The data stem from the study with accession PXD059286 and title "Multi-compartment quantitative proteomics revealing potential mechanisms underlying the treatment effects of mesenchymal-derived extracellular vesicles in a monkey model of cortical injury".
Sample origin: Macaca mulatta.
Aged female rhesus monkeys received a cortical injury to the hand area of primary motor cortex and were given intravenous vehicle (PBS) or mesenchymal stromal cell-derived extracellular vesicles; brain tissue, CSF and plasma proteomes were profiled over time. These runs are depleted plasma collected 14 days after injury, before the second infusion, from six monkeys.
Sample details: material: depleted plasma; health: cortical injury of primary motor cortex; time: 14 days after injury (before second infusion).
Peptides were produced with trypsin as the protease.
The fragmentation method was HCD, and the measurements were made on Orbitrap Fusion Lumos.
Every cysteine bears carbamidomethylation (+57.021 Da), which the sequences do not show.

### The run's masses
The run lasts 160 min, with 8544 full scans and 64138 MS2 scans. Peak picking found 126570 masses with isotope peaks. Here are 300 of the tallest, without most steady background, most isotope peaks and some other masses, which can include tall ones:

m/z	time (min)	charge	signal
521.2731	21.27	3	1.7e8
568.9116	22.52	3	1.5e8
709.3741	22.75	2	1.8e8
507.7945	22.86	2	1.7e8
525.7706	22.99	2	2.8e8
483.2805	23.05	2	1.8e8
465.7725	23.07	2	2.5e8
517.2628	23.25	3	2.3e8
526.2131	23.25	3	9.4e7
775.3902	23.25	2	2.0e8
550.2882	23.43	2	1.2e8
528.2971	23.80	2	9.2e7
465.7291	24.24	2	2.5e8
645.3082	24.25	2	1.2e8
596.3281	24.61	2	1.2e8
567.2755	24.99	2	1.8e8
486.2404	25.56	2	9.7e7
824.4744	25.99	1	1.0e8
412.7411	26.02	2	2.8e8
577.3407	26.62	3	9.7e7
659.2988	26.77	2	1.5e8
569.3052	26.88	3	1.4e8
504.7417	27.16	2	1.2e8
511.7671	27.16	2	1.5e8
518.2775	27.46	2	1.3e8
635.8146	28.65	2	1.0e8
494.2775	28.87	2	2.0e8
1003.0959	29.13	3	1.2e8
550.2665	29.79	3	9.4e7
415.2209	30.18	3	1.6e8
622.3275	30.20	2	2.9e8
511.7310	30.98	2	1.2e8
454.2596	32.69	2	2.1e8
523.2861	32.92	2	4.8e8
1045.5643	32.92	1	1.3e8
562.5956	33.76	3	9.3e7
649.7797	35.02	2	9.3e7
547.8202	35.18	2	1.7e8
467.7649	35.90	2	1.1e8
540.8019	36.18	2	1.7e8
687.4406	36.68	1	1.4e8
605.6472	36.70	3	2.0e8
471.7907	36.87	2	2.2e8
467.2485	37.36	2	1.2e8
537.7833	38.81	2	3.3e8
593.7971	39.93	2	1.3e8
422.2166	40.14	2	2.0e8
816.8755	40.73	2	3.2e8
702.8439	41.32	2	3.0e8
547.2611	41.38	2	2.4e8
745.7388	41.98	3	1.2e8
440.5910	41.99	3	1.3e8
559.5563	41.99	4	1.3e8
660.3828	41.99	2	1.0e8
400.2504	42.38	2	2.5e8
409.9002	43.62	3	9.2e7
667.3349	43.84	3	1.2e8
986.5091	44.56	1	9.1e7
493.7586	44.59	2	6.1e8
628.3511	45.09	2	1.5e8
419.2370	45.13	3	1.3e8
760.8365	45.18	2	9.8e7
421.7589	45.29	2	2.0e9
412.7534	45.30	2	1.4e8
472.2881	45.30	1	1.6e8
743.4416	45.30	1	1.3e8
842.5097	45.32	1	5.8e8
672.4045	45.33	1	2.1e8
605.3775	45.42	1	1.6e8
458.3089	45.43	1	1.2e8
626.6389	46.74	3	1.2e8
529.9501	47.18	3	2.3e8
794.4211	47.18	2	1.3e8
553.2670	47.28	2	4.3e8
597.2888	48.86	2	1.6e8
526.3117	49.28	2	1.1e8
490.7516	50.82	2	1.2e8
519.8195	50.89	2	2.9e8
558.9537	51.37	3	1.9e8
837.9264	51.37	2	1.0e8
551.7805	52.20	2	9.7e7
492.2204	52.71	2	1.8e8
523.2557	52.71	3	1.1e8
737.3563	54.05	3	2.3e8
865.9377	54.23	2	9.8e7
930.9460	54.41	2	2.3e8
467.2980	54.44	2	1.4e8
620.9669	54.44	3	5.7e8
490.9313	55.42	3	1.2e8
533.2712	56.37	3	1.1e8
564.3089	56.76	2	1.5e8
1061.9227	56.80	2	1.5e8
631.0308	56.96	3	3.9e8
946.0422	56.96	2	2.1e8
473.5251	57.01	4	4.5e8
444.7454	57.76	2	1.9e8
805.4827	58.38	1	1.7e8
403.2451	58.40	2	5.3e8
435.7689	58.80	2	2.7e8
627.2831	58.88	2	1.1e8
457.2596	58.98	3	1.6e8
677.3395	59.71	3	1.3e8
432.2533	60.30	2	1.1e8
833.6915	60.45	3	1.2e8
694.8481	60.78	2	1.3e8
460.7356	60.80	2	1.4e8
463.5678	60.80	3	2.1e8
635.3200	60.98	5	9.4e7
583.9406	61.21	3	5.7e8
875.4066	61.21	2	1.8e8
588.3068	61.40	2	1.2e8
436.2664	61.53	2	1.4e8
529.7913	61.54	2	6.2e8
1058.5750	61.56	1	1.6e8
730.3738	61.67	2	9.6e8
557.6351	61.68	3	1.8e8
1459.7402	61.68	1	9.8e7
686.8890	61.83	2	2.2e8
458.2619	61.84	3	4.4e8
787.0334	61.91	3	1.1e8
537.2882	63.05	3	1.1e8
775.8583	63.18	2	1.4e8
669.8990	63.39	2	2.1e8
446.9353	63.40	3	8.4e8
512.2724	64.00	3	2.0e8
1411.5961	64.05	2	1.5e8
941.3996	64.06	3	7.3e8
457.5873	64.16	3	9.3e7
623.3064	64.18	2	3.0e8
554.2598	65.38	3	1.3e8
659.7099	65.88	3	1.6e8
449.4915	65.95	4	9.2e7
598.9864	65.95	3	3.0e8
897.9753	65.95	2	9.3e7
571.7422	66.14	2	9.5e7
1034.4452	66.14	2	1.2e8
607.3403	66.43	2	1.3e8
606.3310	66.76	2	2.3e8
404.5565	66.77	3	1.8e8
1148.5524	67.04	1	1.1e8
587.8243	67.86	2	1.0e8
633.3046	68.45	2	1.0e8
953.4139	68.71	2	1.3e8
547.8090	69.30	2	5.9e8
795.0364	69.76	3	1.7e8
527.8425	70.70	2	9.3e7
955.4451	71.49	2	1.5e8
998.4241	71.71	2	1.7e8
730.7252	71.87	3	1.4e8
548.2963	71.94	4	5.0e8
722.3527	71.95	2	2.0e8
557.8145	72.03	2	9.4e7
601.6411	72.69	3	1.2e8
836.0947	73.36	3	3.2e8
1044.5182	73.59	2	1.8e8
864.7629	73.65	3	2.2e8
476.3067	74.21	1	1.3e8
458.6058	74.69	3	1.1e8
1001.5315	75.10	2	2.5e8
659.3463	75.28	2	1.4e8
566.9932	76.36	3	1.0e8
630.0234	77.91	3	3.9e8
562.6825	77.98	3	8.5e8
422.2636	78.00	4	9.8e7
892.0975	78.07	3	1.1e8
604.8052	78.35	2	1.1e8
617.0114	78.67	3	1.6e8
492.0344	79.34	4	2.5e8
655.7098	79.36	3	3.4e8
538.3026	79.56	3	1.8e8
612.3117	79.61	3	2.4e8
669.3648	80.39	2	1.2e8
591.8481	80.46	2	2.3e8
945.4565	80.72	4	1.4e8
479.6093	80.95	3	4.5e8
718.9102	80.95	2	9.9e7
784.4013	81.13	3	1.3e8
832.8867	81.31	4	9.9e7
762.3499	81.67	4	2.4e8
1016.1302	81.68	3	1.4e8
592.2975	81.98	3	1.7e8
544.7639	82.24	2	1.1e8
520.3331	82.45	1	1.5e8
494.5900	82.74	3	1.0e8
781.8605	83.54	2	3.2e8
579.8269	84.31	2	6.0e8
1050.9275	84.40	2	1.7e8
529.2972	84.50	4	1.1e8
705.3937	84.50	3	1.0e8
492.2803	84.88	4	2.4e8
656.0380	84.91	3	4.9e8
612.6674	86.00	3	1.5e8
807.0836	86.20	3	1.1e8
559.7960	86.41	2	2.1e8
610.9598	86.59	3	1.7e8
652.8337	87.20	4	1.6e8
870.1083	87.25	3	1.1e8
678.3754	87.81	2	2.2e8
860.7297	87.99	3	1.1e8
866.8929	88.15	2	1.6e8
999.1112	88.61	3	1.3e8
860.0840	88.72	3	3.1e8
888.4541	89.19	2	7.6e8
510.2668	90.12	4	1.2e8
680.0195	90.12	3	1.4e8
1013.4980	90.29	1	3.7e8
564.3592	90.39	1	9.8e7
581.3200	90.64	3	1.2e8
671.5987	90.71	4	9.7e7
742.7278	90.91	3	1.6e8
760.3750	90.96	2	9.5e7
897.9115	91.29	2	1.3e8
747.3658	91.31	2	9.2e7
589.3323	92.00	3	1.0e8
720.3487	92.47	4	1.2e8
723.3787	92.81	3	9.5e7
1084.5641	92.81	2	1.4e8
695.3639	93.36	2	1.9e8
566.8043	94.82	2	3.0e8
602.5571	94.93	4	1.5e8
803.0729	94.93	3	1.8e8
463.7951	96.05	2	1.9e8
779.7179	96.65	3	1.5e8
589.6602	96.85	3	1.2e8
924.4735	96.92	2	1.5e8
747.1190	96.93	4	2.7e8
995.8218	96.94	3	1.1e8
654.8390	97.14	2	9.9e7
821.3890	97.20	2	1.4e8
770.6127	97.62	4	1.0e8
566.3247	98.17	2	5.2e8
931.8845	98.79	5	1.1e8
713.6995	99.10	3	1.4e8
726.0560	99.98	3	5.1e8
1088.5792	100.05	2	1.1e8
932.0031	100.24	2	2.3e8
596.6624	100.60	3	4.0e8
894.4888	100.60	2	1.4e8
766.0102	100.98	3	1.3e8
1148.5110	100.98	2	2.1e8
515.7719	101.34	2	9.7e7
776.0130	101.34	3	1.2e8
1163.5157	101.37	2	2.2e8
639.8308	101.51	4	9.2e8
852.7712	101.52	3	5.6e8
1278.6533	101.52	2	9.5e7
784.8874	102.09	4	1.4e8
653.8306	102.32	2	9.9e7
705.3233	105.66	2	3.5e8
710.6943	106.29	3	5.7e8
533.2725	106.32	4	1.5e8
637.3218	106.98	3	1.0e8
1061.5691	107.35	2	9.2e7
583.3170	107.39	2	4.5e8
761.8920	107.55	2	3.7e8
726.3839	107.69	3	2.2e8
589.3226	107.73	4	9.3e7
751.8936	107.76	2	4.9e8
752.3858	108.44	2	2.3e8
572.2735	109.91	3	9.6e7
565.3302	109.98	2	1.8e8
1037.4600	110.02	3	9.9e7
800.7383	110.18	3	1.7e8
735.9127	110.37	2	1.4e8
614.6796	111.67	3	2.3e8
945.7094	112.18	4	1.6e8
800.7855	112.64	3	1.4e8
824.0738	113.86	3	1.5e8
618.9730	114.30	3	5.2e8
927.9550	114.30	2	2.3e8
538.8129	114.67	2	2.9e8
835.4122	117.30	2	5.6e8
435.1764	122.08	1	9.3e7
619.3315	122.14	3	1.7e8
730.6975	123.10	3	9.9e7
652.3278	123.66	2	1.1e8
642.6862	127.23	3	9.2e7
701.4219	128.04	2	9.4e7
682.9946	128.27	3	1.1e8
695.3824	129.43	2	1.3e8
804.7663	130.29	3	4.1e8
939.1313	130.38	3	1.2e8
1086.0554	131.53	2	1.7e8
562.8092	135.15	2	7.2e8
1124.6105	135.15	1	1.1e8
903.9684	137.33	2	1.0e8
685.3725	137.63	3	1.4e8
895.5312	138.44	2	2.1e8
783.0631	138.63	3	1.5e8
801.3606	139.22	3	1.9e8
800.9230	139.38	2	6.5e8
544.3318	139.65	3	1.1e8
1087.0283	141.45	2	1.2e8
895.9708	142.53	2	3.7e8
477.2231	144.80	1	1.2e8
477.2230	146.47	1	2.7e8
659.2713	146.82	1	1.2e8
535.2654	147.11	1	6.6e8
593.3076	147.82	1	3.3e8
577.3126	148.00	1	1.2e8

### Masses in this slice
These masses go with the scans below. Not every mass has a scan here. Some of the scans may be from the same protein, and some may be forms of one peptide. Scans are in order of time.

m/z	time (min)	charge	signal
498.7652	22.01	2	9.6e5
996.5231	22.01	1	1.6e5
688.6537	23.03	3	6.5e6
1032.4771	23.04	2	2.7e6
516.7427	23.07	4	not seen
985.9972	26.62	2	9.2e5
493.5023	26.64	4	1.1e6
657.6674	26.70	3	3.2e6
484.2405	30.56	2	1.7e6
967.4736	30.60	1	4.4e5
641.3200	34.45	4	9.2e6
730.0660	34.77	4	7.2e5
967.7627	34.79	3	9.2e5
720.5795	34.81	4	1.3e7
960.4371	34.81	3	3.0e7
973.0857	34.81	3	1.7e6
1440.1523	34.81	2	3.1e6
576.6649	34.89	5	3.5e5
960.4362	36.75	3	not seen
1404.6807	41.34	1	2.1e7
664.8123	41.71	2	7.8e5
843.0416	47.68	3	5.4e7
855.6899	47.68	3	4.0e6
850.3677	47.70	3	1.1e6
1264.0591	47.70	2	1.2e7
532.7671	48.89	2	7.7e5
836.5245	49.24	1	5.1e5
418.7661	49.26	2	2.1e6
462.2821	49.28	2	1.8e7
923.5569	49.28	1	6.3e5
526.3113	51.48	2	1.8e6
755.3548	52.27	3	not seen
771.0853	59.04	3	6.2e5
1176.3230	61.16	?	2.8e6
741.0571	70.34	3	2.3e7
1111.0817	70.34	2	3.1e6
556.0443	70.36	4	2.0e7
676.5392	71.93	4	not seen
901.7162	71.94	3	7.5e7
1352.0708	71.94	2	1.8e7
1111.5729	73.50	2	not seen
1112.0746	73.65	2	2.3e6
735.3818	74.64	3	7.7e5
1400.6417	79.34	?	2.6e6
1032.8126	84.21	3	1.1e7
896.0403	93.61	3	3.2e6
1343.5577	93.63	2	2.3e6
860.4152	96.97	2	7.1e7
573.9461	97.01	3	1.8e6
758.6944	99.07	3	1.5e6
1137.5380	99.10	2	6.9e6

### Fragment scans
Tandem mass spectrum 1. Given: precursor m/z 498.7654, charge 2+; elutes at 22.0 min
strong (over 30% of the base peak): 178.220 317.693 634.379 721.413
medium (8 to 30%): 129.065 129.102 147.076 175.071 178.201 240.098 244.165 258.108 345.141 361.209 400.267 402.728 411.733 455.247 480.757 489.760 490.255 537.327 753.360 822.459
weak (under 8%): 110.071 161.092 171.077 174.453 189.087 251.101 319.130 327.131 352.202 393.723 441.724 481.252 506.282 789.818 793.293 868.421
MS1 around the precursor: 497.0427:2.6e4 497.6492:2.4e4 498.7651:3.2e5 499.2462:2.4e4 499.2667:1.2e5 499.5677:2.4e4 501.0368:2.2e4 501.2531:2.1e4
Candidate: SSTSPHRPK (confidence 99%)
Ions assigned: 634.379 y(5); 317.693 y(5)²⁺; 721.413 y(6); 258.108 b(3)-H2O; 822.459 y(7); 345.141 b(4)-H2O; 244.165 y(2); 411.733 y(7)²⁺; 753.360 b(7); 400.267 y(3); 175.071 b(2); 402.728 y(7)-H2O²⁺; 361.209 y(6)²⁺; 537.327 y(4); 489.760 prec-H2O²⁺; 455.247 y(8)²⁺; 490.255 prec-NH3²⁺; 147.076 a(2); 129.102 y(1)-H2O; 352.202 y(6)-H2O²⁺; 161.092 int ST-CO; 171.077 int ST-H2O; 110.071 imm. H; 189.087 int ST

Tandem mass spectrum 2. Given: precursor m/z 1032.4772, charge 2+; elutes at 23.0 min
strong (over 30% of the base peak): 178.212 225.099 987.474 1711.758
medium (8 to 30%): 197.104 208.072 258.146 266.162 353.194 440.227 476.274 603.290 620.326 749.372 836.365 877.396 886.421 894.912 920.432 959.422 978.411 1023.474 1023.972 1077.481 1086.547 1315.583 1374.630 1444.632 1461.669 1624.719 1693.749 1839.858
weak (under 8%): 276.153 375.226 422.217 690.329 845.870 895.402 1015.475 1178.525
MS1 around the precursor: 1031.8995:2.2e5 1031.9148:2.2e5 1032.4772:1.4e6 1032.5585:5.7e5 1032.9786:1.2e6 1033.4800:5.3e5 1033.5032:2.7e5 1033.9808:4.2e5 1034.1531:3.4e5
Candidate: SHKSYSCQVTHEGSTVEK (confidence 99%)
Ions assigned: 225.099 b(2); 1711.758 y(15); 987.474 y(9); 886.421 y(8); 353.194 b(3); 1461.669 y(13); 920.432 y(16)²⁺; 749.372 y(7); 1023.972 prec-NH3²⁺; 620.326 y(6); 440.227 b(4); 1624.719 y(14); 959.422 b(17)²⁺; 197.104 a(2); 1315.583 b(11); 1023.474 prec-H2O²⁺; 1086.547 y(10); 1839.858 y(16); 1444.632 b(12); 1077.481 b(9); 1374.630 y(12); 1693.749 y(15)-H2O; 258.146 y(2)-H2O; 894.912 b(16)²⁺; 978.411 b(8); 836.365 b(15)-H2O²⁺; 266.162 int HK; 603.290 b(5); 476.274 y(4); 375.226 y(3); 276.153 y(2); 1178.525 b(10); 690.329 b(6); 422.217 b(4)-H2O

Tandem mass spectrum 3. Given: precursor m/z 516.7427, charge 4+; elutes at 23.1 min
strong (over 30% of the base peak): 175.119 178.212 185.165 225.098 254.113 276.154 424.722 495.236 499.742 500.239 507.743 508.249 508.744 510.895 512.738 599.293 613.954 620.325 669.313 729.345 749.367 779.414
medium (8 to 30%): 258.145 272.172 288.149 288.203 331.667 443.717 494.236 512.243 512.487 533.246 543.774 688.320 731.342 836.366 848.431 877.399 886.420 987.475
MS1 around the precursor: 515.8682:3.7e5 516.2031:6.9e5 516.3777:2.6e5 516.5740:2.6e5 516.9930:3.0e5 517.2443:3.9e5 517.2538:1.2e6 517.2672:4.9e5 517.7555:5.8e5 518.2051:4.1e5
Same neutral mass as scan 2, at another charge and at about the same time. Recurring here: scan 2's b(2), y(2), y(6), y(7), y(8) and y(9).
Candidate: SHKSYSCQVTHEGSTVEK (confidence 90%)
Ions assigned: 225.098 b(2); 620.325 y(6); 749.367 y(7); 613.954 y(16)³⁺; 512.738 prec-NH3⁴⁺ 13C; 599.293 y(11)-NH3²⁺; 276.154 y(2); 512.487 prec-NH3⁴⁺; 886.420 y(8); 512.243 prec-H2O⁴⁺; 258.145 y(2)-H2O; 443.717 y(8)²⁺; 543.774 y(10)²⁺; 836.366 b(15)-H2O²⁺; 731.342 y(13)²⁺; 494.236 y(9)²⁺; 987.475 y(9)

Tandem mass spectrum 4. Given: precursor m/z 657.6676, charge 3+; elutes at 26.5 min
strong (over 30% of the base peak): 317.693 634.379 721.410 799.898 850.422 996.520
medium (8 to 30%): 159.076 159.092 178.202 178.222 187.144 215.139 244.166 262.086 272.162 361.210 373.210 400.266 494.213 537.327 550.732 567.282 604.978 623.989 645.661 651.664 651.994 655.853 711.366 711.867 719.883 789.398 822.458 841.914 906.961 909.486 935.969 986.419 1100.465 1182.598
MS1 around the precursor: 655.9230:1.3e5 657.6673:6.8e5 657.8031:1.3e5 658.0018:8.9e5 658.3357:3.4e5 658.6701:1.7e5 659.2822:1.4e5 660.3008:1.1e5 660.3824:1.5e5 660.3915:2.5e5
Against scan 1, the neutral mass is about 974.46 Da heavier. Recurring here: that scan's y(2), y(3), y(4), y(5), y(5)²⁺, y(6), y(6)²⁺ and y(7).
Candidate: TGITCQKWSSTSPHRPK (confidence 99%)
Ions assigned: 850.422 y(14)²⁺; 634.379 y(5); 799.898 y(13)²⁺; 721.410 y(6); 996.520 y(9); 317.693 y(5)²⁺; 909.486 y(8); 1182.598 y(10); 822.458 y(7); 159.076 b(2); 623.989 y(16)³⁺; 187.144 int IT-CO; 272.162 b(3); 651.994 prec-NH3³⁺; 906.961 y(15)²⁺; 537.327 y(4); 159.092 imm. W; 604.978 y(15)³⁺; 215.139 int IT; 841.914 y(14)-NH3²⁺; 244.166 y(2); 567.282 y(14)³⁺; 719.883 y(12)²⁺; 361.210 y(6)²⁺; 373.210 b(4); 400.266 y(3); 789.398 b(7); 651.664 prec-H2O³⁺; 655.853 y(11)²⁺; 711.867 y(12)-NH3²⁺ 13C; 711.366 y(12)-NH3²⁺; 262.086 int TC

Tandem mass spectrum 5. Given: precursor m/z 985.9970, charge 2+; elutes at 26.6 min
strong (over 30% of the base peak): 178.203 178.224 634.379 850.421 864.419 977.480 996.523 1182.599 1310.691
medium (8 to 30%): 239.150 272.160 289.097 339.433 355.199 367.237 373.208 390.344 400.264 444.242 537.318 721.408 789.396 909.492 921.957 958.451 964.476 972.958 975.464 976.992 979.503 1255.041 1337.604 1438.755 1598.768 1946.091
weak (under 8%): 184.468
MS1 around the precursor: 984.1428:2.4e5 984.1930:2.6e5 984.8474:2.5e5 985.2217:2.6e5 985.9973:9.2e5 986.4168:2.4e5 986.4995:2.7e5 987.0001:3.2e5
The same neutral mass as scan 4, in a different charge state and at about the same time. Recurring here: that scan's y(3), y(4), y(5), y(6), y(8), y(9), y(10) and y(14)²⁺.
Candidate: TGITCQKWSSTSPHRPK (confidence 99%)
Ions assigned: 1182.599 y(10); 996.523 y(9); 1310.691 y(11); 864.419 b(15)²⁺; 977.480 prec-NH3²⁺; 634.379 y(5); 850.421 y(14)²⁺; 976.992 prec-H2O²⁺; 1598.768 y(13); 721.408 y(6); 1438.755 y(12); 909.492 y(8); 373.208 b(4); 1337.604 b(12); 975.464 b(8); 289.097 int CQ; 272.160 b(3); 789.396 b(7); 400.264 y(3); 958.451 b(8)-NH3; 979.503 y(9)-NH3; 355.199 b(4)-H2O; 537.318 y(4)

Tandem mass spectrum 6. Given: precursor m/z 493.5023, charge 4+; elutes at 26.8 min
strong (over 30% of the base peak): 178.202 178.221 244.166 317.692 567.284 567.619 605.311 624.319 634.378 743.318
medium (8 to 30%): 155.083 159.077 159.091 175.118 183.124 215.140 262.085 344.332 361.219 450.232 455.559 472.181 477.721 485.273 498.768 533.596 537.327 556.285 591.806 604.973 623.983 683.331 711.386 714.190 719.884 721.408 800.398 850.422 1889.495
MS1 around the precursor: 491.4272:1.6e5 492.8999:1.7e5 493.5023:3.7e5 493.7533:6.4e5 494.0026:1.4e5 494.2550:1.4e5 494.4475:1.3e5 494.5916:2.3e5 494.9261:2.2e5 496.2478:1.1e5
Same neutral mass as scan 5, at another charge and at about the same time. Shared peaks include that scan's y(4), y(5), y(6) and y(14)²⁺.
Candidate: TGITCQKWSSTSPHRPK (confidence 99%)
Ions assigned: 244.166 y(2); 567.619 y(14)³⁺ 13C; 634.378 y(5); 567.284 y(14)³⁺; 317.692 y(5)²⁺; 605.311 y(15)³⁺ 13C; 533.596 y(13)³⁺; 537.327 y(4); 850.422 y(14)²⁺; 604.973 y(15)³⁺; 721.408 y(6); 591.806 y(10)²⁺; 159.077 b(2); 623.983 y(16)³⁺; 159.091 imm. W; 719.884 y(12)²⁺; 262.085 int TC; 498.768 y(9)²⁺; 215.140 int IT

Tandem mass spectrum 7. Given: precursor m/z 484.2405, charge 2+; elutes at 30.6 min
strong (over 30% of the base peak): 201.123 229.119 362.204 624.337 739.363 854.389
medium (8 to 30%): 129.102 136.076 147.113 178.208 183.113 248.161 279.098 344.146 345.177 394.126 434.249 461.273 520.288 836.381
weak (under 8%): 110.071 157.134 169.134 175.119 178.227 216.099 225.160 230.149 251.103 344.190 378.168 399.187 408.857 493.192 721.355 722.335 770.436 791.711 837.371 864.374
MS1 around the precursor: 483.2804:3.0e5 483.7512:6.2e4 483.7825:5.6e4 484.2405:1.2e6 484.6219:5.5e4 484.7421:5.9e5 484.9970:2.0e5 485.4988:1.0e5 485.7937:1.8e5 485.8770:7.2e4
Candidate: LDDYVNTK (confidence 99%)
Ions assigned: 854.389 y(7); 739.363 y(6); 201.123 a(2); 362.204 y(3); 624.337 y(5); 229.119 b(2); 461.273 y(4); 836.381 y(7)-H2O; 129.102 y(1)-H2O; 248.161 y(2); 344.146 b(3); 394.126 int DDY; 136.076 imm. Y; 345.177 y(3)-NH3; 279.098 int DY; 147.113 y(1); 721.355 y(6)-H2O; 837.371 y(7)-NH3; 251.103 int DY-CO; 378.168 int DYV; 493.192 int DDYV; 216.099 int NT; 722.335 y(6)-NH3; 344.190 y(3)-H2O; 230.149 y(2)-H2O

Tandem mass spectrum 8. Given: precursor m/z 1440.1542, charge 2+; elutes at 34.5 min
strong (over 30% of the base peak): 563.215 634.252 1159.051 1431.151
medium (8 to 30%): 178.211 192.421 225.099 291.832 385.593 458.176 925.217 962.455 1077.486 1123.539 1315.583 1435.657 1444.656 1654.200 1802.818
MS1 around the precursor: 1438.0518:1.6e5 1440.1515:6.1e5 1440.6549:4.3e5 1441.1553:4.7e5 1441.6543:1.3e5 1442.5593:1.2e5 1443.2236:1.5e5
Against scan 3, this peptide measures about 815.35 Da heavier. Recurring here: scan 3's b(2). Shifted by that mass: scan 3's y(6) to 1435.657 (y(14) here), y(9) to 1802.818 (y(17) here).
Candidate: SHKSYSCQVTHEGSTVEKTVAPAECS (confidence 90%)
Ions assigned: 563.215 y(5); 1159.051 b(21)²⁺; 1431.151 prec-H2O²⁺; 634.252 y(6); 1077.486 b(9); 1315.583 b(11); 225.099 b(2); 1444.656 b(12); 1435.657 y(14); 1802.818 y(17); 962.455 y(9); 1123.539 b(20)²⁺

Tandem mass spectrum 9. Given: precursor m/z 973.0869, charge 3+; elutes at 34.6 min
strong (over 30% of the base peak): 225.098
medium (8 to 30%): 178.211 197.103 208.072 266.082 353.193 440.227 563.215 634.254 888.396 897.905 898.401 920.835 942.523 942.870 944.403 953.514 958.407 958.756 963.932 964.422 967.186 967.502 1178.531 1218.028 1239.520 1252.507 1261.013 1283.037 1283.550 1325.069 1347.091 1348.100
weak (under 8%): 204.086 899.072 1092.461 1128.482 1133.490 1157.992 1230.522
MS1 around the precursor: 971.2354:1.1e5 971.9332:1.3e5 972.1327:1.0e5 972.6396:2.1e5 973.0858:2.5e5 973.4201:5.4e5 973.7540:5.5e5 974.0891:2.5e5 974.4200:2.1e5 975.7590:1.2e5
Candidate: SHKSYSCQVTHEGSTVEKTVAPAECS plus a potassium ion in place of a proton (+37.956 Da), site not determined (confidence 40%)
Ions assigned: 225.098 b(2); 563.215 y(5); 353.193 b(3); 1178.531 b(10); 197.103 a(2); 634.254 y(6); 266.082 y(2); 440.227 b(4); 1283.037 y(23)²⁺; 1347.091 y(24)²⁺; 1239.520 y(22)²⁺; 1157.992 y(21)²⁺; 1230.522 y(22)-H2O²⁺

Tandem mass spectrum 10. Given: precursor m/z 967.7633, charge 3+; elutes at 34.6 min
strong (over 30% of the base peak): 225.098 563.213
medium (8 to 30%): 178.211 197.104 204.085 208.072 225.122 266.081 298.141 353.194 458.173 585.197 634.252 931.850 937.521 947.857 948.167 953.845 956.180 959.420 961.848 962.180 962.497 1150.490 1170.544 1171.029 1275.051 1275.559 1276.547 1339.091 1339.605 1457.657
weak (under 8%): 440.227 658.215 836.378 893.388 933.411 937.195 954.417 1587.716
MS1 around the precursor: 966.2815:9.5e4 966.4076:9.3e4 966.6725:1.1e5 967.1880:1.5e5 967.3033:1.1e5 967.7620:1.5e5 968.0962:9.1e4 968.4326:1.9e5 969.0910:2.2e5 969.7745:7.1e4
Candidate: SHKSYSCQVTHEGSTVEKTVAPAECS with a sodium ion in place of a proton (+21.982 Da) (unlocalised) (confidence 40%)
Ions assigned: 225.098 b(2); 1275.559 y(23)²⁺ 13C; 353.194 b(3); 266.081 y(2); 197.104 a(2); 1457.657 y(14); 585.197 y(5); 1275.051 y(23)²⁺; 959.420 b(17)²⁺; 1339.091 y(24)²⁺; 440.227 b(4)

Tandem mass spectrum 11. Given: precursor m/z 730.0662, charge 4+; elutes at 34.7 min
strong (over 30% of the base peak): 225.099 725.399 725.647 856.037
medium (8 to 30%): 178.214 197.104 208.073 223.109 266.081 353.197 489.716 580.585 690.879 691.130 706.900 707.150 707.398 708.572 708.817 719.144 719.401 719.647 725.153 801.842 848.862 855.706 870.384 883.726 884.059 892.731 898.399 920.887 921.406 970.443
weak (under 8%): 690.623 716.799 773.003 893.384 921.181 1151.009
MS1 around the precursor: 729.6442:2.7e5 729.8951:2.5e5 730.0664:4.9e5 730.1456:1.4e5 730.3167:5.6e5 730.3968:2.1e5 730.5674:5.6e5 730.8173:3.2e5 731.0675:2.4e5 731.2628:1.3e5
Candidate: SHKSYSCQVTHEGSTVEKTVAPAECS + a calcium ion in place of two protons (+37.947 Da) (site open) (confidence 40%)
Ions assigned: 225.099 b(2); 856.037 y(23)³⁺ 13C; 898.399 y(24)³⁺; 920.887 y(17)²⁺; 855.706 y(23)³⁺; 197.104 a(2); 870.384 y(16)²⁺; 353.197 b(3); 708.817 y(13)²⁺; 266.081 y(2); 970.443 y(18)²⁺; 801.842 y(15)²⁺; 580.585 y(16)³⁺; 489.716 b(8)²⁺

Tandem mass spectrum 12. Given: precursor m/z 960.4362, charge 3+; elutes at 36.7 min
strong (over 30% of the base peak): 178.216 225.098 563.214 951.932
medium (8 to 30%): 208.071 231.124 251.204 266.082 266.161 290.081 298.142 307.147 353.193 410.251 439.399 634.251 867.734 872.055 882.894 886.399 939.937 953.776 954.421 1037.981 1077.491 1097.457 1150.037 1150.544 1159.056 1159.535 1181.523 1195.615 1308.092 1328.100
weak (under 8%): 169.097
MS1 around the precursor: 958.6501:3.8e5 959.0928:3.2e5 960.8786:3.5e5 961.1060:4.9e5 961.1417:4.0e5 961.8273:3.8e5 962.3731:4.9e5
The same neutral mass as scan 8, in a different charge state, but 2 min later. The peaks in common include scan 8's b(2), b(9), b(21)²⁺, y(5) and y(6).
Candidate: SHKSYSCQVTHEGSTVEKTVAPAECS (confidence 60%)
Ions assigned: 563.214 y(5); 225.098 b(2); 1159.056 b(21)²⁺; 266.082 y(2); 298.142 int PAE; 634.251 y(6); 1150.544 b(21)-NH3²⁺; 1328.100 y(24)²⁺; 886.399 b(16)-NH3²⁺; 1077.491 b(9); 290.081 int EC; 353.193 b(3); 954.421 prec-H2O³⁺; 1150.037 b(21)-H2O²⁺; 266.161 int HK; 169.097 int AP

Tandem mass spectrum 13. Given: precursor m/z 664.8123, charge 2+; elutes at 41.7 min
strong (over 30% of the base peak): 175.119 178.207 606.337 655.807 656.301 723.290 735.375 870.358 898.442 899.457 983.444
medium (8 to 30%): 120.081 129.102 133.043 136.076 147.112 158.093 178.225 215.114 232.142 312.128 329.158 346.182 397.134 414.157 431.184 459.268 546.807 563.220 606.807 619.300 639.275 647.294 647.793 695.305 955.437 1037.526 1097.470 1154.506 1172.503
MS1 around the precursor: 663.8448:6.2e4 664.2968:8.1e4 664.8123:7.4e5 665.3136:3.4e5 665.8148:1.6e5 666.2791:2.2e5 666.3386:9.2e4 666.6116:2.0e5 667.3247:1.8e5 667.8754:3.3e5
Candidate: CNRYEFLNGR (confidence 99%)
Ions assigned: 656.301 prec-NH3²⁺; 655.807 prec-H2O²⁺; 983.444 b(7); 898.442 y(7); 606.337 y(5); 723.290 b(5); 175.119 y(1); 870.358 b(6); 735.375 y(6); 431.184 b(3); 133.043 a(1); 459.268 y(4); 232.142 y(2); 136.076 imm. Y; 414.157 b(3)-NH3; 329.158 y(3)-NH3; 215.114 y(2)-NH3; 346.182 y(3); 1154.506 b(9); 1037.526 y(8)-NH3; 120.081 imm. F; 158.093 y(1)-NH3

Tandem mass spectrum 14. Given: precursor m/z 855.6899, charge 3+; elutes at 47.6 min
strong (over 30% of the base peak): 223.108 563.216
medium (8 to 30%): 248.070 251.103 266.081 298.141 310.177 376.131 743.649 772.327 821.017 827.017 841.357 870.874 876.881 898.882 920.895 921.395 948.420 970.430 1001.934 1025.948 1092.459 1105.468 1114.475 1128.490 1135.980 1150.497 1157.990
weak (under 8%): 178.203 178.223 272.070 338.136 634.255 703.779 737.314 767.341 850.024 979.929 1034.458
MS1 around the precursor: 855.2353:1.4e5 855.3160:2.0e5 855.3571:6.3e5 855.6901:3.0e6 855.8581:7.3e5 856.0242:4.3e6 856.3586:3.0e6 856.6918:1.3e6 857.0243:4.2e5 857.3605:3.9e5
Candidate: SYSCQVTHEGSTVEKTVAPAECS with a calcium ion in place of two protons (+37.947 Da) (unlocalised) (confidence 40%)
Ions assigned: 223.108 a(2); 563.216 y(5); 251.103 b(2); 266.081 y(2); 921.395 y(17)²⁺ 13C; 920.895 y(17)²⁺; 1001.934 b(18)²⁺; 1157.990 y(21)²⁺; 1092.459 b(9); 248.070 y(2)-H2O; 970.430 y(18)²⁺; 1114.475 y(20)²⁺; 772.327 y(21)³⁺; 1025.948 y(19)-NH3²⁺; 1105.468 y(20)-H2O²⁺; 376.131 int SCQ; 298.141 int PAE; 1150.497 b(21)²⁺; 737.314 y(14)²⁺; 634.255 y(6); 338.136 b(3); 1034.458 y(19)²⁺; 850.024 prec-NH3³⁺

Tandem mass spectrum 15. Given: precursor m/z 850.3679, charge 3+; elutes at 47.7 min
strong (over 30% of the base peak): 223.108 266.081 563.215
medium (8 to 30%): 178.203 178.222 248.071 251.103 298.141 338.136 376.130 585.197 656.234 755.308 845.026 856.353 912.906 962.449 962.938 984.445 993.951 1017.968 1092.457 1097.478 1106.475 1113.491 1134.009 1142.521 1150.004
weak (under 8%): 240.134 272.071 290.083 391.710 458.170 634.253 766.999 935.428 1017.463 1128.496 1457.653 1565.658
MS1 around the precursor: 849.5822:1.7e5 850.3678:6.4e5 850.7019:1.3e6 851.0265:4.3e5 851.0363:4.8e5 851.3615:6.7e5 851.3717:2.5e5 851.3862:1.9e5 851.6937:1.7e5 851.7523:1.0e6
Candidate: SYSCQVTHEGSTVEKTVAPAECS with a sodium ion in place of a proton (+21.982 Da) (unlocalised) (confidence 90%)
Ions assigned: 223.108 a(2); 266.081 y(2); 856.353 y(8); 251.103 b(2); 1150.004 y(21)²⁺; 1142.521 b(21)²⁺; 248.071 y(2)-H2O; 984.445 y(9); 656.234 y(6); 912.906 y(17)²⁺; 585.197 y(5); 755.308 y(7); 1017.968 y(19)-NH3²⁺; 962.449 y(18)²⁺; 1113.491 y(10); 376.130 int SCQ; 338.136 b(3); 1097.478 y(20)-H2O²⁺; 1092.457 b(9); 1106.475 y(20)²⁺; 1134.009 b(21)-NH3²⁺; 1017.463 y(19)-H2O²⁺; 1457.653 y(14); 240.134 int APA; 1565.658 b(14)

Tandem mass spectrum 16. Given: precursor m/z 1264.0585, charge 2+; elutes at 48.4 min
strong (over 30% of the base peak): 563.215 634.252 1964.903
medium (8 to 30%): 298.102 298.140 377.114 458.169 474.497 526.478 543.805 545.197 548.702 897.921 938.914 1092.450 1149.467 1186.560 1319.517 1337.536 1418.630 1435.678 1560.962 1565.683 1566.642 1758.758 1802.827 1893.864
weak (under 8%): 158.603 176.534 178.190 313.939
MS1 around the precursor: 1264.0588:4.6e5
Relative to scan 15, this peptide measures about 21.98 Da lighter. Recurring here: scan 15's b(9). Moved by the same mass: scan 15's y(5) to 563.215, y(6) to 634.252, y(14) to 1435.678.
Candidate: SYSCQVTHEGSTVEKTVAPAECS (confidence 90%)
Ions assigned: 563.215 y(5); 634.252 y(6); 1964.903 b(18); 1092.450 b(9); 1893.864 b(17); 1435.678 y(14); 298.140 int PAE; 1802.827 y(17); 1337.536 b(12); 458.169 int PAEC; 1149.467 b(10); 377.114 y(3)-H2O

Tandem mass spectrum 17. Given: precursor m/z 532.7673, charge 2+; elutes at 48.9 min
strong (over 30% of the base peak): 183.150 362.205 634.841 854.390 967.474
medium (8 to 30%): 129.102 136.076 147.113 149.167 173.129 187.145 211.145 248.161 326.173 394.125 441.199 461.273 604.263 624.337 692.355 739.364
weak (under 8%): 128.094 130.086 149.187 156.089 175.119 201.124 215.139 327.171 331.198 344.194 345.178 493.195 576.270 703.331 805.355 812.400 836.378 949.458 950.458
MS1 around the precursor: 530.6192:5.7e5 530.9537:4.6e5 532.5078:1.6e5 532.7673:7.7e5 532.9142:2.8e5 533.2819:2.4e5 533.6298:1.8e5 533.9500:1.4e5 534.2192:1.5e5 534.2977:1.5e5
Against scan 7, this peptide measures about 97.05 Da heavier. The peaks in common include that scan's y(1), y(2), y(3), y(4), y(5), y(6) and y(7). Shifted by that mass: scan 7's b(2) to 326.173 (b(3) here), b(3) to 441.199 (b(4) here).
Candidate: PLDDYVNTK (confidence 99%)
Ions assigned: 183.150 a(2); 854.390 y(7); 967.474 y(8); 362.205 y(3); 211.145 b(2); 624.337 y(5); 739.364 y(6); 248.161 y(2); 326.173 b(3); 129.102 y(1)-H2O; 461.273 y(4); 394.125 int DDY; 441.199 b(4); 147.113 y(1); 136.076 imm. Y; 604.263 b(5); 703.331 b(6); 493.195 int DDYV; 836.378 y(7)-H2O; 345.178 y(3)-NH3; 950.458 y(8)-H2O 13C; 576.270 a(5); 949.458 y(8)-H2O; 130.086 y(1)-NH3; 344.194 y(3)-H2O

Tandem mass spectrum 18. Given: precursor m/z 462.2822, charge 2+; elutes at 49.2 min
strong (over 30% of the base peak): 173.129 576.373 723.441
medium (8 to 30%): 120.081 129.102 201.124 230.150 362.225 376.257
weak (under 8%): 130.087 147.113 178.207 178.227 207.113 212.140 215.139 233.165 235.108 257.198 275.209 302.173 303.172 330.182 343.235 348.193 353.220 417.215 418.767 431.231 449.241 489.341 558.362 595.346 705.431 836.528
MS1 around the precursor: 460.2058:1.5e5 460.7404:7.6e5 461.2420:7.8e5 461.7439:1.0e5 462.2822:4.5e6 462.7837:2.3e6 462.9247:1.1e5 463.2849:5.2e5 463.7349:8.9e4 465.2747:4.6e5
Candidate: SLFSITKK (confidence 99%)
Ions assigned: 173.129 a(2); 723.441 y(6); 576.373 y(5); 201.124 b(2); 120.081 imm. F; 230.150 int TK; 376.257 y(3); 362.225 y(6)²⁺; 129.102 y(1)-H2O; 489.341 y(4); 275.209 y(2); 705.431 y(6)-H2O; 449.241 int FSIT; 147.113 y(1); 330.182 b(3)-H2O; 235.108 int FS; 348.193 b(3); 418.767 y(7)²⁺; 207.113 int FS-CO; 130.087 y(1)-NH3; 417.215 b(4)-H2O; 558.362 y(5)-H2O; 212.140 int TK-H2O; 257.198 y(2)-H2O; 302.173 int SIT; 836.528 y(7); 353.220 y(6)-H2O²⁺; 343.235 int ITK; 215.139 int IT

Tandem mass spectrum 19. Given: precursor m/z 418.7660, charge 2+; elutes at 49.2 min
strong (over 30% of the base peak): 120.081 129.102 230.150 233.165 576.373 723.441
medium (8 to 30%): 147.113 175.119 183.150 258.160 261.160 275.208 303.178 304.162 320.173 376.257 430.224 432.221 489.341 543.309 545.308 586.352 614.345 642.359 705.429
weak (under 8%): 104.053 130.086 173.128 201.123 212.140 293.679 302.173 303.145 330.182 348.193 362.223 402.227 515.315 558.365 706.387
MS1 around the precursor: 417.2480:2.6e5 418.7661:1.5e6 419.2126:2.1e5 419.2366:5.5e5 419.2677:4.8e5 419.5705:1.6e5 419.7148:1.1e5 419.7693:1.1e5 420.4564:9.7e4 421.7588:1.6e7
Compared with scan 18, the neutral mass is about 87.03 Da lighter. The two peak together, so the shorter may have broken off the longer in the ion source. The peaks in common include scan 18's y(1), y(2), y(3), y(4), y(5), y(6) and y(6)²⁺. Moved by the same mass: scan 18's b(3) to 261.160 (b(2) here).
Candidate: LFSITKK (confidence 99%)
Ions assigned: 576.373 y(5); 233.165 a(2); 120.081 imm. F; 723.441 y(6); 230.150 int TK; 129.102 y(1)-H2O; 376.257 y(3); 261.160 b(2); 275.208 y(2); 489.341 y(4); 147.113 y(1); 705.429 y(6)-H2O; 330.182 b(3)-H2O; 212.140 int TK-H2O; 173.128 int SI-CO; 558.365 y(5)-H2O; 302.173 int SIT; 362.223 y(6)²⁺; 201.123 int SI; 130.086 y(1)-NH3; 348.193 b(3)

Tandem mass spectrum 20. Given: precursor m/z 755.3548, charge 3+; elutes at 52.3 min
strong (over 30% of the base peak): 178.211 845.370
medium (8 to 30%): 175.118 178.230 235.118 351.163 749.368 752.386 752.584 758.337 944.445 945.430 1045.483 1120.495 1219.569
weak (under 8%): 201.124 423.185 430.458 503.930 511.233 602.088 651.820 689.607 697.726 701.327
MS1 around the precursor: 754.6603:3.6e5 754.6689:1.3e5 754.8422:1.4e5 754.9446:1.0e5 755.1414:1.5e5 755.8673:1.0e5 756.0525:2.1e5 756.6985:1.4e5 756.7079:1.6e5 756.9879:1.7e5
Candidate: GTGENYRGDVAVTVSGHTCQR (confidence 90%)
Ions assigned: 845.370 y(7); 1120.495 b(11); 1045.483 y(9); 175.118 y(1); 758.337 y(6); 944.445 y(8); 1219.569 b(12); 351.163 y(5)²⁺; 701.327 y(5); 651.820 b(13)-H2O²⁺; 423.185 y(7)²⁺

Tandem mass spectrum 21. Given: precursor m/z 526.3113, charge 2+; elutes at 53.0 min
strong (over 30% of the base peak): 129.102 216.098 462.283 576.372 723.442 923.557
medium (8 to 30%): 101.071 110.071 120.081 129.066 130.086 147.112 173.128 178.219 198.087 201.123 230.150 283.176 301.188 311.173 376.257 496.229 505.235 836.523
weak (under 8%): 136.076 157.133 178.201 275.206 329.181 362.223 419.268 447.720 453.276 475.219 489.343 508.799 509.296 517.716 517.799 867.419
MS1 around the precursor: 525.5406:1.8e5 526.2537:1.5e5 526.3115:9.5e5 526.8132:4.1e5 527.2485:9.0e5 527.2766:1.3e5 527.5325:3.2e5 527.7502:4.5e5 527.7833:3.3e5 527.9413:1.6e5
Against scan 18, this peptide measures about 128.06 Da heavier. Shared peaks include that scan's y(1), y(2), y(3), y(4), y(5), y(6), y(6)²⁺ and y(7). Shifted by that mass: scan 18's b(2) to 329.181 (b(4) here).
Candidate: GASLFSITKK (confidence 99%)
Ions assigned: 723.442 y(6); 576.372 y(5); 923.557 y(8); 216.098 b(3); 129.102 y(1)-H2O; 462.283 y(8)²⁺; 836.523 y(7); 173.128 int SL-CO; 101.071 a(2); 147.112 y(1); 129.066 b(2); 311.173 b(4)-H2O; 120.081 imm. F; 198.087 b(3)-H2O; 230.150 int TK; 201.123 int SL; 376.257 y(3); 130.086 y(1)-NH3; 301.188 a(4); 275.206 y(2); 489.343 y(4); 453.276 y(8)-H2O²⁺; 517.799 prec-NH3²⁺; 329.181 b(4); 362.223 y(6)²⁺

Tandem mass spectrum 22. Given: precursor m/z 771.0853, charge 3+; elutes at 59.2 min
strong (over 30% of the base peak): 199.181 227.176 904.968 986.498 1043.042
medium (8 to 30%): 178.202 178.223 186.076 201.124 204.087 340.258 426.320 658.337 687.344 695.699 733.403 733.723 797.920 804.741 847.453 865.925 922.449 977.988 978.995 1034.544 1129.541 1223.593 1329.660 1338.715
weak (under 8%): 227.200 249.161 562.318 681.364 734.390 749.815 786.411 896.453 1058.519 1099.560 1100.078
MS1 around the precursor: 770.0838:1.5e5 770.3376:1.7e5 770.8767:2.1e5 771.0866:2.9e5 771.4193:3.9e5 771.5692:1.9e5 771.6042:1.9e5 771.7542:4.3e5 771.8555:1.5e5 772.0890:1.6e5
Candidate: unknown

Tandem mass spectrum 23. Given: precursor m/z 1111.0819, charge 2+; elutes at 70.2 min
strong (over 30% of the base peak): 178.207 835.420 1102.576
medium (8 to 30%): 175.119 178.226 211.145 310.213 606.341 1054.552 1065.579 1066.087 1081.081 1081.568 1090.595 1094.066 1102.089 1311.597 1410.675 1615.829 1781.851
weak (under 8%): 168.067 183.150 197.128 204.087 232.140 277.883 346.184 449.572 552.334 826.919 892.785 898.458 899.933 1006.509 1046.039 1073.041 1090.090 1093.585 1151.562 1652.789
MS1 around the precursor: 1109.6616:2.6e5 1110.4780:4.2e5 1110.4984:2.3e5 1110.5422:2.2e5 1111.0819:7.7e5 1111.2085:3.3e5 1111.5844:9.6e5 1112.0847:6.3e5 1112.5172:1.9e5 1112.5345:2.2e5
Compared with scan 13, the neutral mass is about 892.54 Da heavier. Shared peaks include that scan's y(1), y(2), y(3), y(5) and y(7). Moved by the same mass: that scan's b(5) to 1615.829 (b(13) here).
Candidate: LPVIENKVCNRYEFLNGR (confidence 99%)
Ions assigned: 1102.576 prec-NH3²⁺; 835.420 y(13)²⁺; 1102.089 prec-H2O²⁺; 606.341 y(5); 310.213 b(3); 175.119 y(1); 1311.597 y(10)-NH3; 1054.552 y(8); 211.145 b(2); 1410.675 y(11)-NH3; 1615.829 b(13); 1781.851 y(14)-NH3; 1046.039 y(17)-NH3²⁺; 1652.789 y(13)-NH3; 552.334 b(5); 346.184 y(3); 898.458 y(7); 232.140 y(2); 1151.562 y(9)-NH3; 197.128 int PV; 183.150 a(2); 899.933 y(14)²⁺

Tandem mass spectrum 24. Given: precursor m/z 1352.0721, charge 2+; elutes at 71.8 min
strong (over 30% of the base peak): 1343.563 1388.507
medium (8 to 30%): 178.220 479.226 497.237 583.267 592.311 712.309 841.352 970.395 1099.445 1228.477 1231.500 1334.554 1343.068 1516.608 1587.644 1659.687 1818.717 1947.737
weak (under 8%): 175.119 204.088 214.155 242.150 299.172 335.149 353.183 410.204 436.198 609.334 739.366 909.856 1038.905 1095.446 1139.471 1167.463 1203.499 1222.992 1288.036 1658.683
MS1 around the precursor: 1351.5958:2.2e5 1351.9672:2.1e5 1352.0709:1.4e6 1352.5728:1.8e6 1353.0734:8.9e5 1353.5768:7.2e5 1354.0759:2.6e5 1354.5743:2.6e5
Candidate: QLGAGSIEECAAKCEEEEEFTCR (confidence 99%)
Ions assigned: 1343.563 prec-NH3²⁺; 1388.507 y(10); 1343.068 prec-H2O²⁺; 1516.608 y(11); 1587.644 y(12); 583.267 y(4); 1231.500 y(21)²⁺; 712.309 y(5); 841.352 y(6); 1659.687 y(13) 13C; 1228.477 y(9); 1818.717 y(14); 1099.445 y(8); 970.395 y(7); 497.237 b(6)-NH3; 1658.683 y(13); 436.198 y(3); 1167.463 y(19)²⁺; 410.204 b(5)-NH3; 353.183 b(4)-NH3; 175.119 y(1); 739.366 b(8)-NH3; 1095.446 y(17)²⁺; 1222.992 y(21)-NH3²⁺; 909.856 y(14)²⁺; 214.155 a(2); 299.172 b(3); 1288.036 y(22)²⁺; 242.150 b(2); 335.149 y(2); 1038.905 y(16)²⁺; 609.334 b(7)-H2O

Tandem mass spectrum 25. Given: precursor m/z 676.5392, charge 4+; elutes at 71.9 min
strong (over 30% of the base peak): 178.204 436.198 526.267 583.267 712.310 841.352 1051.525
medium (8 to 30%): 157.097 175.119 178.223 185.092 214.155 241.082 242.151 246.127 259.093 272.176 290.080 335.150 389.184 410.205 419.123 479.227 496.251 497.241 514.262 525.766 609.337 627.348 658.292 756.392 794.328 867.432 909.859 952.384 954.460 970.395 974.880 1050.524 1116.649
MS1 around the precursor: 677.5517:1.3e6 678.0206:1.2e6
The same neutral mass as scan 24, in a different charge state and at about the same time. Shared peaks include scan 24's y(1), y(2), y(3), y(4), y(5), y(6), y(7) and y(14)²⁺.
Candidate: QLGAGSIEECAAKCEEEEEFTCR (confidence 99%)
Ions assigned: 583.267 y(4); 712.310 y(5); 436.198 y(3); 841.352 y(6); 259.093 int EE; 335.150 y(2); 970.395 y(7); 496.251 b(6)-H2O; 909.859 y(14)²⁺; 241.082 int EE-H2O; 514.262 b(6); 410.205 b(5)-NH3; 214.155 a(2); 419.123 int EEC; 290.080 int EC; 497.241 b(6)-NH3; 756.392 b(8); 627.348 b(7); 794.328 y(12)²⁺; 175.119 y(1); 952.384 y(7)-H2O; 242.151 b(2); 609.337 b(7)-H2O

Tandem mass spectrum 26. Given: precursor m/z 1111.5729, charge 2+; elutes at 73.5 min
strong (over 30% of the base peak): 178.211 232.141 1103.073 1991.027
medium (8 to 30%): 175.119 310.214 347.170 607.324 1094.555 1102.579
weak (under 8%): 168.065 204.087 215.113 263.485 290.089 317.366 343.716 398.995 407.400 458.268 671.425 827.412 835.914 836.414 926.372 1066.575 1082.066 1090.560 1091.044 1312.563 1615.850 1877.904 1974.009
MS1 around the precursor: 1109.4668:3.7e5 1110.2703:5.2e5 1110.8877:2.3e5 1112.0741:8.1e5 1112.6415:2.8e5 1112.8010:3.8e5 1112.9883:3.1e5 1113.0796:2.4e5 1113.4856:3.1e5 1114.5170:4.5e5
Relative to scan 23, this peptide measures about 0.98 Da heavier. Shared peaks include scan 23's b(3), b(13), y(1) and y(2). Shifted by that mass, divided by the ion's charge: scan 23's y(3) to 347.170, y(5) to 607.324, y(13)²⁺ to 835.914.
Candidate: LPVIENKVCNRYEFLN[Deamidated]GR (confidence 90%)
Ions assigned: 232.141 y(2); 1103.073 prec-NH3²⁺; 1991.027 b(16); 1102.579 prec-H2O²⁺; 607.324 y(5); 347.170 y(3); 310.214 b(3); 175.119 y(1); 836.414 y(13)²⁺ 13C; 835.914 y(13)²⁺; 1615.850 b(13); 1312.563 y(10)-NH3; 1974.009 b(16)-NH3; 827.412 y(13)-NH3²⁺; 215.113 y(2)-NH3

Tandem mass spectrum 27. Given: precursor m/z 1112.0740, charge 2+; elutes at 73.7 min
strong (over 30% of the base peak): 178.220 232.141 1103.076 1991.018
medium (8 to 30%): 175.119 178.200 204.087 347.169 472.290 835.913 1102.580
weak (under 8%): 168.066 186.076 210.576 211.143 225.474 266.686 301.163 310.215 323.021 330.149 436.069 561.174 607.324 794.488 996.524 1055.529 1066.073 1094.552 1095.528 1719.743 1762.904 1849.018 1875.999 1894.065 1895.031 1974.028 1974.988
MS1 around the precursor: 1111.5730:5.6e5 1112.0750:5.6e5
Candidate: LPVIENKVCNRYEFLN[Deamidated]GR with an M+1 precursor (confidence 75%)
Ions assigned: 232.141 y(2); 1103.076 prec-NH3²⁺; 1991.018 b(16); 347.169 y(3); 1102.580 prec-H2O²⁺; 835.913 y(13)²⁺; 175.119 y(1); 607.324 y(5); 1875.999 b(15); 310.215 b(3); 330.149 y(3)-NH3; 1055.529 y(8); 211.143 b(2); 1762.904 b(14); 794.488 b(7)

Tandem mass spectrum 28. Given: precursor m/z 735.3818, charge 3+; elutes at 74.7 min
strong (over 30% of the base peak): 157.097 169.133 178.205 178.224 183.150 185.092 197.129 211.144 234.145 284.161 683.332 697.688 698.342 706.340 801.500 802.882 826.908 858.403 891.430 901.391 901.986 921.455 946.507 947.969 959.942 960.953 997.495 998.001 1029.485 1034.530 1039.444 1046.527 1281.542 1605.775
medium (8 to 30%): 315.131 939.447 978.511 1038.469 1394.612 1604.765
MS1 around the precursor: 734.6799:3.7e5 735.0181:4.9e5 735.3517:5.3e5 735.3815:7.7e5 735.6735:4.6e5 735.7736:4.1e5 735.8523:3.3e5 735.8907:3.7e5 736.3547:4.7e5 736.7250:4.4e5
Candidate: LPVIEN[Ammonia-loss]KVCNRYEFLNGR (confidence 10%); or LPVIENKVCN[Ammonia-loss]RYEFLNGR (confidence 10%); or LPVIENKVCNRYEFLN[Ammonia-loss]GR (confidence 10%)
The fragments leave the site open.
Ions assigned for the first candidate: 947.969 y(15)²⁺; 697.688 y(17)³⁺; 998.001 y(16)²⁺ 13C; 891.430 y(14)²⁺; 997.495 y(16)²⁺; 921.455 b(15)-NH3²⁺; 211.144 b(2); 183.150 a(2); 826.908 y(13)²⁺; 939.447 y(15)-NH3²⁺

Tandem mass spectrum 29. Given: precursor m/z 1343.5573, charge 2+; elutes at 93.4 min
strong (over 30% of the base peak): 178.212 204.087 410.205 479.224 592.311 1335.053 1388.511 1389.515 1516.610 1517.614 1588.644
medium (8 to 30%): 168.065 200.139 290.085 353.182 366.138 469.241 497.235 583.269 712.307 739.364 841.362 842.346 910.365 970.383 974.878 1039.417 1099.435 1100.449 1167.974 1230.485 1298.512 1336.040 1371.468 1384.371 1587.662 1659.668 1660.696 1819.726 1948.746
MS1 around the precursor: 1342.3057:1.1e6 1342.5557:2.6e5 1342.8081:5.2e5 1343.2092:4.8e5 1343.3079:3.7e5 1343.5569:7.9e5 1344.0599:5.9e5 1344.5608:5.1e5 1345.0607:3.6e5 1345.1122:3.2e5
Against scan 25, this peptide measures about 17.03 Da lighter. Recurring here: that scan's y(4), y(5), y(6) and y(7). Shifted by that mass: scan 25's b(6) to 497.235, b(8) to 739.364.
Candidate: [Gln->pyro-Glu]-QLGAGSIEECAAKCEEEEEFTCR (confidence 99%)
Ions assigned: 1389.515 y(10) 13C; 592.311 b(7)-H2O; 1517.614 y(11) 13C; 410.205 b(5); 1388.511 y(10); 479.224 b(6)-H2O; 1335.053 prec-NH3²⁺; 1516.610 y(11); 497.235 b(6); 1167.974 b(21)-NH3²⁺; 353.182 b(4); 1587.662 b(15); 712.307 y(5); 841.362 y(6); 970.383 y(7); 469.241 a(6); 583.269 y(4); 200.139 int AK; 739.364 b(8); 1371.468 y(10)-NH3; 1099.435 y(8)

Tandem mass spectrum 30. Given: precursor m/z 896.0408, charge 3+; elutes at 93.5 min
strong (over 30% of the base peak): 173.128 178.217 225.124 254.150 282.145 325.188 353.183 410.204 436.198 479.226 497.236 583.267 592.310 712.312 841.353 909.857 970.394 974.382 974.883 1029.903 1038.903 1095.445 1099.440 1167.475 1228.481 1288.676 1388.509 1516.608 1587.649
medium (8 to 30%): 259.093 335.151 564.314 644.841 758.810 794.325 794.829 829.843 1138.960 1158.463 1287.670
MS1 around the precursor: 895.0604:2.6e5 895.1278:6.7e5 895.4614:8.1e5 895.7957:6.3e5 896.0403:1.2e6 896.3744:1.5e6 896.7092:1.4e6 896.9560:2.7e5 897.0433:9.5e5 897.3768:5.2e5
Same neutral mass as scan 29, at another charge and at about the same time. The peaks in common include scan 29's b(6), y(4), y(5), y(6), y(7), y(8), y(10) and y(11).
Candidate: [Gln->pyro-Glu]-QLGAGSIEECAAKCEEEEEFTCR (confidence 99%)
Ions assigned: 1388.509 y(10); 479.226 b(6)-H2O; 353.183 b(4); 1038.903 y(16)²⁺; 410.204 b(5); 970.394 y(7); 583.267 y(4); 1099.440 y(8); 841.353 y(6); 712.312 y(5); 1167.475 y(19)²⁺; 225.124 b(2); 436.198 y(3); 1228.481 y(9); 325.188 a(4); 592.310 b(7)-H2O; 974.883 y(15)²⁺ 13C; 1095.445 y(17)²⁺; 1516.608 y(11); 497.236 b(6); 254.150 a(3); 909.857 y(14)²⁺; 282.145 b(3); 974.382 y(15)²⁺; 1029.903 y(16)-H2O²⁺; 1138.960 y(18)²⁺; 335.151 y(2); 758.810 y(11)²⁺; 794.829 y(12)²⁺ 13C; 1158.463 y(19)-H2O²⁺; 829.843 y(13)²⁺; 259.093 int EE; 794.325 y(12)²⁺

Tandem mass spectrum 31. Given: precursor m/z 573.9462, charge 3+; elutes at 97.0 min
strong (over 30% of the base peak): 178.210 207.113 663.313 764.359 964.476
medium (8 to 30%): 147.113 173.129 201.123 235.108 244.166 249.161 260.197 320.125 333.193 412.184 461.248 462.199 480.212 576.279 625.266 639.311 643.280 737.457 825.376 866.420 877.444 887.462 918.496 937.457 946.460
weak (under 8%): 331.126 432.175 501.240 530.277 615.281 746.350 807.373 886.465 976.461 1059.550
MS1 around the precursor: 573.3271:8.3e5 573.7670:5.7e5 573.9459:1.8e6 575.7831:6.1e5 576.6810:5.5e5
Candidate: YAASSYLSLTSDQWK (confidence 99%)
Ions assigned: 764.359 y(6); 964.476 y(8); 663.313 y(5); 207.113 a(2); 235.108 b(2); 877.444 y(7); 201.123 int LS; 576.279 y(4); 173.129 int LS-CO; 946.460 y(8)-H2O; 333.193 y(2); 461.248 y(3); 462.199 b(5)-H2O; 625.266 b(6)-H2O; 825.376 b(8)-H2O; 147.113 y(1); 643.280 b(6); 480.212 b(5); 1059.550 y(9)-H2O; 331.126 int SDQ; 530.277 y(9)-H2O²⁺; 432.175 int TSDQ; 746.350 y(6)-H2O; 615.281 a(6)

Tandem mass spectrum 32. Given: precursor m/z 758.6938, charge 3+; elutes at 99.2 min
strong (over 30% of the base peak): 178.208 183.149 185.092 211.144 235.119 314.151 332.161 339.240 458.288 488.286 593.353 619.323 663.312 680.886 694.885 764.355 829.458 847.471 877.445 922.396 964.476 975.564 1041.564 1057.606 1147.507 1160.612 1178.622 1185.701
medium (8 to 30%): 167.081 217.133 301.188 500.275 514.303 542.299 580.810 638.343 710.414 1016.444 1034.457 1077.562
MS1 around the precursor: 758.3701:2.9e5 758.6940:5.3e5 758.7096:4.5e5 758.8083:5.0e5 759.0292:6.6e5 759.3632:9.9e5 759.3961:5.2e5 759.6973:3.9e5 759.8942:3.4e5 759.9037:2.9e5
Against scan 31, the neutral mass is about 554.24 Da heavier. The peaks in common include that scan's y(5), y(6), y(7) and y(8). Moved by the same mass: that scan's b(5) to 1034.457 (b(10) here).
Candidate: [Gln->pyro-Glu]-QSNNKYAASSYLSLTSDQWK (confidence 90%)
Ions assigned: 964.476 y(8); 764.355 y(6); 332.161 y(5)²⁺; 663.312 y(5); 877.445 y(7); 1016.444 b(10)-H2O; 1077.562 y(9); 1034.457 b(10)

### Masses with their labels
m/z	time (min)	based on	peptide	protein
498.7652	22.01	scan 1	SSTSPHRPK	a variant or close relative of PLG
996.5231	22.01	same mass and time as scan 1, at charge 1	SSTSPHRPK	a variant or close relative of PLG
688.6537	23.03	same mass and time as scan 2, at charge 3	SHKSYSCQVTHEGSTVEK	Ig-like domain-containing protein (F7DKI0)
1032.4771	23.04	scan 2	SHKSYSCQVTHEGSTVEK	Ig-like domain-containing protein (F7DKI0)
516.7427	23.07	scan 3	SHKSYSCQVTHEGSTVEK	Ig-like domain-containing protein (F7DKI0)
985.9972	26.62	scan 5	TGITCQKWSSTSPHRPK	a variant or close relative of PLG
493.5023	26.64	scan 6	TGITCQKWSSTSPHRPK	a variant or close relative of PLG
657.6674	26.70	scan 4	TGITCQKWSSTSPHRPK	a variant or close relative of PLG
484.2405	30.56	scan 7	LDDYVNTK	PLG
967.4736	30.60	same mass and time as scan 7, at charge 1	LDDYVNTK	PLG
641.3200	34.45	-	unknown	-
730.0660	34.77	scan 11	SHKSYSCQVTHEGSTVEKTVAPAECS with a calcium ion in place of two protons (+37.947 Da) (unlocalised) (only a guess)	Ig-like domain-containing protein (F7DKI0), if the peptide is right
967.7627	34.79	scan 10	SHKSYSCQVTHEGSTVEKTVAPAECS with a sodium ion in place of a proton (+21.982 Da) (unlocalised) (only a guess)	Ig-like domain-containing protein (F7DKI0), if the peptide is right
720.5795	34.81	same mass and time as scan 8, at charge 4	SHKSYSCQVTHEGSTVEKTVAPAECS	Ig-like domain-containing protein (F7DKI0)
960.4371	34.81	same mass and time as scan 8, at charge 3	SHKSYSCQVTHEGSTVEKTVAPAECS	Ig-like domain-containing protein (F7DKI0)
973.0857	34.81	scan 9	SHKSYSCQVTHEGSTVEKTVAPAECS with a potassium ion in place of a proton (+37.956 Da); the site is not settled (only a guess)	Ig-like domain-containing protein (F7DKI0), if the peptide is right
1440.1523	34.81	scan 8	SHKSYSCQVTHEGSTVEKTVAPAECS	Ig-like domain-containing protein (F7DKI0)
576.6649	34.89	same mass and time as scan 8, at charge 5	SHKSYSCQVTHEGSTVEKTVAPAECS	Ig-like domain-containing protein (F7DKI0)
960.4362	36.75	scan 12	SHKSYSCQVTHEGSTVEKTVAPAECS (uncertain)	Ig-like domain-containing protein (F7DKI0), if the peptide is right
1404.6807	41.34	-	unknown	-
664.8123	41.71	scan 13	CNRYEFLNGR	a variant or close relative of PLG
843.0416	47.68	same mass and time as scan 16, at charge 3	SYSCQVTHEGSTVEKTVAPAECS	Ig-like domain-containing protein (F7DKI0)
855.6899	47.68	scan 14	SYSCQVTHEGSTVEKTVAPAECS plus a calcium ion in place of two protons (+37.947 Da), site not determined (only a guess)	Ig-like domain-containing protein (F7DKI0), if the peptide is right
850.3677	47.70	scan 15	SYSCQVTHEGSTVEKTVAPAECS and a sodium ion in place of a proton (+21.982 Da), position not fixed by the fragments	Ig-like domain-containing protein (F7DKI0)
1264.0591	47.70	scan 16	SYSCQVTHEGSTVEKTVAPAECS	Ig-like domain-containing protein (F7DKI0)
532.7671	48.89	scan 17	PLDDYVNTK	PLG
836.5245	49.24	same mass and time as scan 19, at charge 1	LFSITKK	PLG
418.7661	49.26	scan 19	LFSITKK	PLG
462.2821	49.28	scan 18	SLFSITKK	PLG
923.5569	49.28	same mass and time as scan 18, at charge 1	SLFSITKK	PLG
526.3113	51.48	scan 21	GASLFSITKK	PLG
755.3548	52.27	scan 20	GTGENYRGDVAVTVSGHTCQR	a variant or close relative of PLG
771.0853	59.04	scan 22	unknown	-
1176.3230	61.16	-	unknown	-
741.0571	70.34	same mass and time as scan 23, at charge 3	LPVIENKVCNRYEFLNGR	a variant or close relative of PLG
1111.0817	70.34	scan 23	LPVIENKVCNRYEFLNGR	a variant or close relative of PLG
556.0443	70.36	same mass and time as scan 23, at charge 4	LPVIENKVCNRYEFLNGR	a variant or close relative of PLG
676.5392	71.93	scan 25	QLGAGSIEECAAKCEEEEEFTCR	PLG
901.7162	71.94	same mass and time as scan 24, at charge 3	QLGAGSIEECAAKCEEEEEFTCR	PLG
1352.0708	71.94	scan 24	QLGAGSIEECAAKCEEEEEFTCR	PLG
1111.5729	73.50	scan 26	LPVIENKVCNRYEFLN[Deamidated]GR	a variant or close relative of PLG
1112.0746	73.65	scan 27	LPVIENKVCNRYEFLN[Deamidated]GR with an M+1 precursor (uncertain)	a variant or close relative of PLG, if the peptide is right
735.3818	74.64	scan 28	LPVIEN[Ammonia-loss]KVCNRYEFLNGR (only a guess)	a variant or close relative of PLG, if the peptide is right
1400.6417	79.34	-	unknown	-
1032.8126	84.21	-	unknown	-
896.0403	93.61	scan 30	[Gln->pyro-Glu]-QLGAGSIEECAAKCEEEEEFTCR	PLG
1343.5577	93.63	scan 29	[Gln->pyro-Glu]-QLGAGSIEECAAKCEEEEEFTCR	PLG
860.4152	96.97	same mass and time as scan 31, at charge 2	YAASSYLSLTSDQWK	Ig-like domain-containing protein (F7DKI0)
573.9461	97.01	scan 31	YAASSYLSLTSDQWK	Ig-like domain-containing protein (F7DKI0)
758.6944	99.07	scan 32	[Gln->pyro-Glu]-QSNNKYAASSYLSLTSDQWK	Ig-like domain-containing protein (F7DKI0)
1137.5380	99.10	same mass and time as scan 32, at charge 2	[Gln->pyro-Glu]-QSNNKYAASSYLSLTSDQWK	Ig-like domain-containing protein (F7DKI0)

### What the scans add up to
- Scans 1, 4, 5, 6, 7, 13, 17, 18, 19, 20, 21, 23, 24, 25, 26, 29 and 30: 11 peptides of Plasminogen (PLG, P12545) or of its close relatives. Scans 27 and 28 may belong here too.
- Scans 2, 3, 8, 15, 16, 31 and 32: 5 peptides of Ig-like domain-containing protein (F7DKI0). These scans cover residues 171-216 of its 216 residues. Scans 9, 10, 11, 12 and 14 may belong here too.